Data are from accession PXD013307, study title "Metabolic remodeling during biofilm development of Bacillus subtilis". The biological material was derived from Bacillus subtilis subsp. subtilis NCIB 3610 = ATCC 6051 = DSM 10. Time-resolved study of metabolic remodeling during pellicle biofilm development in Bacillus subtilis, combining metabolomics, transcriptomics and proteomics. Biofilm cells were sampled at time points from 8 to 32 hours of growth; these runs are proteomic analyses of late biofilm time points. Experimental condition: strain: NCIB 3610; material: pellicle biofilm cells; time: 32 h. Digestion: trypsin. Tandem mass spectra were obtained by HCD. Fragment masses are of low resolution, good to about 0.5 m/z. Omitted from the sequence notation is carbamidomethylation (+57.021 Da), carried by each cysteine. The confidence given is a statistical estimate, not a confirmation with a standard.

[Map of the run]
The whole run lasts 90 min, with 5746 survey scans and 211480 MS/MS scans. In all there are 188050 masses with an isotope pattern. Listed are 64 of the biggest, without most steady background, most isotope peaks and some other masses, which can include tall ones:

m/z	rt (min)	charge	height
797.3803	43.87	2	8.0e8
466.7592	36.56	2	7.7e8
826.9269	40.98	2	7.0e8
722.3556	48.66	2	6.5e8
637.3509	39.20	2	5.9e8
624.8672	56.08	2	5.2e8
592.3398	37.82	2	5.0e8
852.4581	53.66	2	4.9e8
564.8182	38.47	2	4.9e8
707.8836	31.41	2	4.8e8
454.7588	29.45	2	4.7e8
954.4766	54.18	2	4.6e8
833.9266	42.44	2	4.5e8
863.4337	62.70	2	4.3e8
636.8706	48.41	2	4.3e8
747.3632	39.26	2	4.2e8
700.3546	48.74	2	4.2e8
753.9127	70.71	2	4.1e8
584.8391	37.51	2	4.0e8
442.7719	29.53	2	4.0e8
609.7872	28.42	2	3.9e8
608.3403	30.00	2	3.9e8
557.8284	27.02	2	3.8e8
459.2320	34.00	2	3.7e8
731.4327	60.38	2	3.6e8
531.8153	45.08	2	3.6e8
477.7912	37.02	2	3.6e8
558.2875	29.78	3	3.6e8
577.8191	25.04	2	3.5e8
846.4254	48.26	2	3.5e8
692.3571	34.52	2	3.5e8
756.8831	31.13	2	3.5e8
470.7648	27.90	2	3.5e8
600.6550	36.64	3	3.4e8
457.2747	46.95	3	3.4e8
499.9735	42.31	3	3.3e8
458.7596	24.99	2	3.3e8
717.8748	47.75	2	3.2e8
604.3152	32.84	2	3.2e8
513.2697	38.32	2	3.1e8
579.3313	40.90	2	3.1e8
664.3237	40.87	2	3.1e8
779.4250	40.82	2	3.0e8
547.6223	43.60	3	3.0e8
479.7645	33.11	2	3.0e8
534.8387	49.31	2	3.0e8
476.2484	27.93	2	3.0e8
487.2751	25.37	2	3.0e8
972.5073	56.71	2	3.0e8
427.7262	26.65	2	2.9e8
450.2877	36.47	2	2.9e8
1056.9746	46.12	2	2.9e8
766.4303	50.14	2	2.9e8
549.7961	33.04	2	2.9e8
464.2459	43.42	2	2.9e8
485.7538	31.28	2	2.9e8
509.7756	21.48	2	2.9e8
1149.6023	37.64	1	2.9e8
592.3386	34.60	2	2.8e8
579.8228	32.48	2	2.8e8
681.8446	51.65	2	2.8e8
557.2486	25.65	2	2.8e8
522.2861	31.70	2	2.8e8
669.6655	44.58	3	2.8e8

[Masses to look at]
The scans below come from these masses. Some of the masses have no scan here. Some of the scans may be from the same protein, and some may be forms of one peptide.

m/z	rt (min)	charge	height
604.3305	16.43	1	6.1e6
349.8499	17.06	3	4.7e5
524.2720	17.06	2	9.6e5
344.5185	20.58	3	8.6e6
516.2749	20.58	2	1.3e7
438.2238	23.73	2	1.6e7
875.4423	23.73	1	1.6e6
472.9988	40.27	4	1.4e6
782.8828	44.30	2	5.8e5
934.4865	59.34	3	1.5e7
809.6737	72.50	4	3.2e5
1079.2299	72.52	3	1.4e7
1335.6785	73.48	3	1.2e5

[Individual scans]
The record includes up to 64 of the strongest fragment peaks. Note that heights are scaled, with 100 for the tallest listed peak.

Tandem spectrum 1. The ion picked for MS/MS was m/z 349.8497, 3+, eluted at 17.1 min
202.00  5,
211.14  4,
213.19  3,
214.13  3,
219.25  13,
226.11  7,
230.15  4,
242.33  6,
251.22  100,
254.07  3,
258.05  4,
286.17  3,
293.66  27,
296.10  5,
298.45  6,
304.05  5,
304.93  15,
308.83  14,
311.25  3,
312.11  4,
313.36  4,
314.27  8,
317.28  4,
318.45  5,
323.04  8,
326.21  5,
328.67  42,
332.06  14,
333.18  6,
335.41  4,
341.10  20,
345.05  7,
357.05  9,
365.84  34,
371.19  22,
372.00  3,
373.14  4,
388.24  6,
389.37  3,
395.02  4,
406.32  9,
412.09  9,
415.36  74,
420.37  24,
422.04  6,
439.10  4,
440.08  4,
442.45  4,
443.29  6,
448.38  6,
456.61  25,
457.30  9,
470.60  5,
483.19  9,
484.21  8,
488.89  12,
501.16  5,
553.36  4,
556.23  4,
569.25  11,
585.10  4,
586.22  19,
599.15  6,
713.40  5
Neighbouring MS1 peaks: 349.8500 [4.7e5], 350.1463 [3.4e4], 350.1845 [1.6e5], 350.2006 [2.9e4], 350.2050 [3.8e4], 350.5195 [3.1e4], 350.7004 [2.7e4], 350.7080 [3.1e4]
Putative peptide: AM[Oxidation]VNDIGRR
Match confidence: 0.99
Other contenders: none found
Fragment ions: [(219.25, "b2"), (251.22, "y4++"), (308.83, "y5++"), (365.84, "y6++"), (371.19, "y3-NH3"), (372.00, "y3-NH3 isotope"), (388.24, "y3"), (406.32, "y7-H2O++"), (415.36, "y7++"), (488.89, "y8++")]

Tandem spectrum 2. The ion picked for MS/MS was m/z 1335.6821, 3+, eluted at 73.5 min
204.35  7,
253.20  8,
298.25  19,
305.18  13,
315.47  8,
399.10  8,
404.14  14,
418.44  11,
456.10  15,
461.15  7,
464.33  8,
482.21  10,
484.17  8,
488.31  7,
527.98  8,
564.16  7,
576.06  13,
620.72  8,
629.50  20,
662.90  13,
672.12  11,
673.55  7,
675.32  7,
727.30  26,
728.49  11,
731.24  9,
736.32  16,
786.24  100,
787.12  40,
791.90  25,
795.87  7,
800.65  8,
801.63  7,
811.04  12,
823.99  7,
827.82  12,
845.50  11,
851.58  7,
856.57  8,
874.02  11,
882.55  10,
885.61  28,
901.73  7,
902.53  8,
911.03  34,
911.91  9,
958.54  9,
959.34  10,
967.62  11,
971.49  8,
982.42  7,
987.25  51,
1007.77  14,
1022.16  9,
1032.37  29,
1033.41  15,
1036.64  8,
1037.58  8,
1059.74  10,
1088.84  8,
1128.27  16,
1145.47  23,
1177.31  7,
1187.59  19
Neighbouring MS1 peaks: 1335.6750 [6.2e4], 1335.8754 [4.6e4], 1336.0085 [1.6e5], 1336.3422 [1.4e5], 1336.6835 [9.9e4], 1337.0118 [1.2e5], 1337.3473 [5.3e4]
Putative peptide: ESANPDRVMQELTEYGLVPEAWGGETIFVPLSALTGK
Match confidence: 0.90
Other contenders: none found
Fragment ions: [(305.18, "y3"), (576.06, "y6"), (672.12, "y7-NH3"), (736.32, "b13++"), (786.24, "y8"), (787.12, "y8 isotope"), (800.65, "b14++"), (874.02, "y17++"), (882.55, "b15++"), (911.03, "b16++"), (987.25, "y19++"), (1007.77, "b18-H2O++"), (1032.37, "y10"), (1033.41, "y10 isotope"), (1036.64, "y20++"), (1128.27, "b10"), (1145.47, "y11")]

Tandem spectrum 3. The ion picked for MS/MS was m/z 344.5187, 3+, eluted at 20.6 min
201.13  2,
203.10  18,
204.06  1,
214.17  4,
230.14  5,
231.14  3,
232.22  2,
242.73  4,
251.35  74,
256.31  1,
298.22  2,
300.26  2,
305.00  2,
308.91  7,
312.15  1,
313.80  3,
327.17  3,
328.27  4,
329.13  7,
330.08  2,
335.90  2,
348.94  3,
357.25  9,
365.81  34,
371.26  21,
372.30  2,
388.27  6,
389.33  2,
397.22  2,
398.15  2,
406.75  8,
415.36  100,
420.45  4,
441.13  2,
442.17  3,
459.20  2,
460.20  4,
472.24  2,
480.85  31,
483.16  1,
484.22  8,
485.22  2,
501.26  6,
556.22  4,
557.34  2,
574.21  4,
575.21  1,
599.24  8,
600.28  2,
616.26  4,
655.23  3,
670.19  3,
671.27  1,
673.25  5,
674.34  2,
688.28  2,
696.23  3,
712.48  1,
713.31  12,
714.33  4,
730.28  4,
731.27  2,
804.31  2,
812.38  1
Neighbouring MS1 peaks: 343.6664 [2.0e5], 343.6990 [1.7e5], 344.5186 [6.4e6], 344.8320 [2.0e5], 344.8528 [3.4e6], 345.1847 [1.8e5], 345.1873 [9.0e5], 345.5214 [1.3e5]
Relative to scan 1, the neutral mass is about 15.99 Da lighter. The peaks in common include that scan's y3, y4++, y6++ and y7++. Moved by the same mass, divided by the ion's charge: that scan's b2 to 203.10, y8++ to 480.85.
Putative peptide: AMVNDIGRR
Match confidence: 0.99
Other contenders: none found
Fragment ions: [(203.10, "b2"), (251.35, "y4++"), (365.81, "y6++"), (371.26, "y3-NH3"), (372.30, "y3-NH3 isotope"), (388.27, "y3"), (389.33, "y3 isotope"), (415.36, "y7++"), (480.85, "y8++"), (501.26, "y4"), (616.26, "y5"), (713.31, "y6-NH3"), (714.33, "y6-NH3 isotope"), (730.28, "y6"), (731.27, "y6 isotope")]

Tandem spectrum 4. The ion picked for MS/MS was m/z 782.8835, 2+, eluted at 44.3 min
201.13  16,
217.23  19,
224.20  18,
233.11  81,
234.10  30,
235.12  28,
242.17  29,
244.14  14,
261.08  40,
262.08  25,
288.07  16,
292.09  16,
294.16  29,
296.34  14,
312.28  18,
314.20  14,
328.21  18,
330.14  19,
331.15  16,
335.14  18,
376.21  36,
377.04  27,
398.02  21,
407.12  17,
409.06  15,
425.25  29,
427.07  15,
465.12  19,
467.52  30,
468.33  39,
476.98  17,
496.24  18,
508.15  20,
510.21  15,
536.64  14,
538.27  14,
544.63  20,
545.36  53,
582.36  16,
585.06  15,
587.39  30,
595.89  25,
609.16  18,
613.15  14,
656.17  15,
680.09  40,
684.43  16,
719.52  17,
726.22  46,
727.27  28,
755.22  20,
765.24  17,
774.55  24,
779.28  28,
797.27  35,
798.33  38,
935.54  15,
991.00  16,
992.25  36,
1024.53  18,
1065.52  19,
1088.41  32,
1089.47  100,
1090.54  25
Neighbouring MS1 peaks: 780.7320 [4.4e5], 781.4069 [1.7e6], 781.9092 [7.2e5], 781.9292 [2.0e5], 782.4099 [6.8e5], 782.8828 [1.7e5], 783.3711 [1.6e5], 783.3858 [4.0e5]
Putative peptide: FLDTPGHAAFTTMR
Match confidence: 0.99
Other contenders: none found
Fragment ions: [(233.11, "a2"), (261.08, "b2"), (288.07, "y2-H2O"), (376.21, "b3"), (407.12, "y3"), (496.24, "y9++"), (508.15, "y4"), (544.63, "y10++"), (613.15, "b6-H2O"), (726.22, "y6"), (727.27, "y6 isotope"), (779.28, "y7-H2O"), (797.27, "y7"), (1088.41, "y10")]

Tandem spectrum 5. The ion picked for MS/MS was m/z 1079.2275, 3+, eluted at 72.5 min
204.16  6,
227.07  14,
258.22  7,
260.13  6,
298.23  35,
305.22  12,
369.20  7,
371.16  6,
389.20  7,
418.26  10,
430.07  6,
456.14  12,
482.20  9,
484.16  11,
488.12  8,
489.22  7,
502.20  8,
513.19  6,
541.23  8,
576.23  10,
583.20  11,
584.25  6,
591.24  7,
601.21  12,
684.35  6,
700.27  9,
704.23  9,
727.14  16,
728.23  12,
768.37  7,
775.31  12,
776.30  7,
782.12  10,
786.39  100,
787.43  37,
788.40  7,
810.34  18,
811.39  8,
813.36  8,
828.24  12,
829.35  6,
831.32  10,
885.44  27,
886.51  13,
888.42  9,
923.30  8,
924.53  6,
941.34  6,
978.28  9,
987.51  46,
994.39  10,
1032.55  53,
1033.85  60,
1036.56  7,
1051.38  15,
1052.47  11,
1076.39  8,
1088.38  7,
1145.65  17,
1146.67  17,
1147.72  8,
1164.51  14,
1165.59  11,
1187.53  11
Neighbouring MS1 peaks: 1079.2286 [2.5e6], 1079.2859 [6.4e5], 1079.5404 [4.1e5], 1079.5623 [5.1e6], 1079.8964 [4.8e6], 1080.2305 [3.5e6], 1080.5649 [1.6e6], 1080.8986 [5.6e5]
Against scan 2, this peptide measures about 769.36 Da lighter. The peaks in common include scan 2's y3, y6, y8, y10, y11, y19++ and y20++.
Putative peptide: VMQELTEYGLVPEAWGGETIFVPLSALTGK
Match confidence: 0.99
Other contenders: none found
Fragment ions: [(204.16, "y2"), (305.22, "y3"), (418.26, "y4"), (488.12, "b4"), (576.23, "y6"), (583.20, "b5-H2O"), (601.21, "b5"), (684.35, "b6-H2O"), (768.37, "y8-H2O"), (786.39, "y8"), (787.43, "y8 isotope"), (813.36, "b7-H2O"), (831.32, "b7"), (885.44, "y9"), (886.51, "y9 isotope"), (987.51, "y19++"), (994.39, "b8"), (1032.55, "y10"), (1036.56, "y20++"), (1051.38, "b9"), (1052.47, "b9 isotope"), (1145.65, "y11"), (1164.51, "b10"), (1165.59, "b10 isotope")]

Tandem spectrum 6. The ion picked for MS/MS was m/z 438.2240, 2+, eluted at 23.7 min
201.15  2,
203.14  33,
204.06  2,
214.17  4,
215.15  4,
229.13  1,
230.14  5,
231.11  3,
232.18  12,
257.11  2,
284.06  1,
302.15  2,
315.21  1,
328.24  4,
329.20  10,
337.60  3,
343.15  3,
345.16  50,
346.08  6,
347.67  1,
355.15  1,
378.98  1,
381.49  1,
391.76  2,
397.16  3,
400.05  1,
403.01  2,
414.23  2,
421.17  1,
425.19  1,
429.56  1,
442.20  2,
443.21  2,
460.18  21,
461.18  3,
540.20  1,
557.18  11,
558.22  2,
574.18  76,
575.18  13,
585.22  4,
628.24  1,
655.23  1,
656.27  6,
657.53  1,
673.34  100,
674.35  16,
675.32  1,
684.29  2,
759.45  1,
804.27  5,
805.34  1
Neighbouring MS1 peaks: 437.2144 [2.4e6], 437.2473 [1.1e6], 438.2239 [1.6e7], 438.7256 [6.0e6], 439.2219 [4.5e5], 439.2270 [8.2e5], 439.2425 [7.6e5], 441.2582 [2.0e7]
Against scan 3, this peptide measures about 156.10 Da lighter. Recurring here: that scan's b2. Moved by the same mass: scan 3's y3 to 232.18 (y2 here), y4 to 345.16 (y3 here), y5 to 460.18 (y4 here), y6 to 574.18 (y5 here).
Putative peptide: AMVNDIGR
Match confidence: 0.99
Other contenders: none found
Fragment ions: [(203.14, "b2"), (214.17, "y2-H2O"), (215.15, "y2-NH3"), (232.18, "y2"), (302.15, "b3"), (345.16, "y3"), (443.21, "y4-NH3"), (460.18, "y4"), (461.18, "y4 isotope"), (557.18, "y5-NH3"), (558.22, "y5-NH3 isotope"), (574.18, "y5"), (575.18, "y5 isotope"), (656.27, "y6-NH3"), (673.34, "y6"), (674.35, "y6 isotope"), (684.29, "b7-NH3"), (804.27, "y7"), (805.34, "y7 isotope")]

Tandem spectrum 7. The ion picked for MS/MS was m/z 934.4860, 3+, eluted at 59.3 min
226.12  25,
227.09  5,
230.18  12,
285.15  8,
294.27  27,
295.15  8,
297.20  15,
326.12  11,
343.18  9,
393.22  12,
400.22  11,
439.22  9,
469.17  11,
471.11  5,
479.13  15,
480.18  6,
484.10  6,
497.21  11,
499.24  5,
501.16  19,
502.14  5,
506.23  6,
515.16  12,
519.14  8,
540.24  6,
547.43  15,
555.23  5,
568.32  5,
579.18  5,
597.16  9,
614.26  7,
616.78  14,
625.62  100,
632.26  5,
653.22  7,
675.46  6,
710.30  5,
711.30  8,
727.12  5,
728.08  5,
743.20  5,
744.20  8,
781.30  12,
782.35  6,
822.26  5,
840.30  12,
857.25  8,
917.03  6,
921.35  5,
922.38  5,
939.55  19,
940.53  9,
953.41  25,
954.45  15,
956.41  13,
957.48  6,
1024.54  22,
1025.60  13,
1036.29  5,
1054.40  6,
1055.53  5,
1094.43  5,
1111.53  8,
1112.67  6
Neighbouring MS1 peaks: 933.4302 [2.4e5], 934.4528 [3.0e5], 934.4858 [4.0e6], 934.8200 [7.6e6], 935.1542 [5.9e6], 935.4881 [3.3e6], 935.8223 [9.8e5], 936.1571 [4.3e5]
Putative peptide: TAGPSTPVEITGLNDVPQAGDQFLVFK
Match confidence: 0.99
Other contenders: none found
Fragment ions: [(230.18, "b3"), (393.22, "y3"), (497.21, "b6-H2O"), (506.23, "y4"), (515.16, "b6"), (625.62, "y11++"), (711.30, "b8"), (781.30, "y6"), (782.35, "y6 isotope"), (822.26, "b9-H2O"), (840.30, "b9"), (953.41, "y8 or b10"), (1024.54, "y9"), (1025.60, "y9 isotope"), (1054.40, "b11"), (1111.53, "b12"), (1112.67, "b12 isotope")]

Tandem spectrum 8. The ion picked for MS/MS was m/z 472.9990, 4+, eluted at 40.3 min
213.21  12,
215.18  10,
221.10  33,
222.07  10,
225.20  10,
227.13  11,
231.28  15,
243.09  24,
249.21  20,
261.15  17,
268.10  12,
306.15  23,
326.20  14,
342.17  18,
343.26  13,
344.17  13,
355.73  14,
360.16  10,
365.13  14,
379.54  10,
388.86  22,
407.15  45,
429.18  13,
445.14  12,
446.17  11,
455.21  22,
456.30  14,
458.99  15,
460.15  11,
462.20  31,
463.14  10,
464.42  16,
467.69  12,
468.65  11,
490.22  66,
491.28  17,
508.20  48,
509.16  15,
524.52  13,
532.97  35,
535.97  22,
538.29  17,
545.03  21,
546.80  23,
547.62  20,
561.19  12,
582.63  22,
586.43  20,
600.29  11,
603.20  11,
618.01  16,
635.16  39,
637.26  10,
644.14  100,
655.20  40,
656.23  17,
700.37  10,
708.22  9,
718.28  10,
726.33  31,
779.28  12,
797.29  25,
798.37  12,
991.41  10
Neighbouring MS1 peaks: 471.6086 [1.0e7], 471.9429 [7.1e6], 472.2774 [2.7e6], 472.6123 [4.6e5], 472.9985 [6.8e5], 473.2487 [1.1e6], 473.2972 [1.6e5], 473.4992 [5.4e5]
Relative to scan 4, the neutral mass is about 324.21 Da heavier. Shared peaks include scan 4's y3, y4, y6 and y7.
Putative peptide: KITFLDT[Dehydrated]PGHAAFTTMR
Match confidence: 0.80
Other contenders: none found
Fragment ions: [(306.15, "y2"), (326.20, "b3-NH3"), (407.15, "y3"), (467.69, "y8++"), (490.22, "b4"), (491.28, "b4 isotope"), (508.20, "y4"), (509.16, "y4 isotope"), (546.80, "b10++"), (586.43, "y11++"), (618.01, "b12++"), (637.26, "y5-H2O"), (644.14, "y12++"), (655.20, "y5"), (656.23, "y5 isotope"), (700.37, "b6-H2O or y13++"), (718.28, "b6"), (726.33, "y6"), (797.29, "y7"), (798.37, "y7 isotope"), (991.41, "y9")]

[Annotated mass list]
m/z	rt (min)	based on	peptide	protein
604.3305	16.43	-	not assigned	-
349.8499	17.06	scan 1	AM[Oxidation]VNDIGRR	infB
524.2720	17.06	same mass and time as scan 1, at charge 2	AM[Oxidation]VNDIGRR	infB
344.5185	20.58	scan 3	AMVNDIGRR	infB
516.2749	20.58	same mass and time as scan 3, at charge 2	AMVNDIGRR	infB
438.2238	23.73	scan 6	AMVNDIGR	infB
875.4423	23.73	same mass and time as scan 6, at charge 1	AMVNDIGR	infB
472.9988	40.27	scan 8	KITFLDT[Dehydrated]PGHAAFTTMR (uncertain)	infB, if the peptide is right
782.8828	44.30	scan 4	FLDTPGHAAFTTMR	infB
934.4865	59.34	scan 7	TAGPSTPVEITGLNDVPQAGDQFLVFK	infB
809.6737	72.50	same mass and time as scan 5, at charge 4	VMQELTEYGLVPEAWGGETIFVPLSALTGK	infB
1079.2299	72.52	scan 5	VMQELTEYGLVPEAWGGETIFVPLSALTGK	infB
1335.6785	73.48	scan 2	ESANPDRVMQELTEYGLVPEAWGGETIFVPLSALTGK	infB

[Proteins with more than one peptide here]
- Scans 1, 2, 3, 4, 5, 6 and 7: 6 peptides of Translation initiation factor IF-2 (infB, P17889). These scans cover residues 270-283, 331-367, 436-444 and 447-473 of its 716 residues. Scan 8 may belong here too.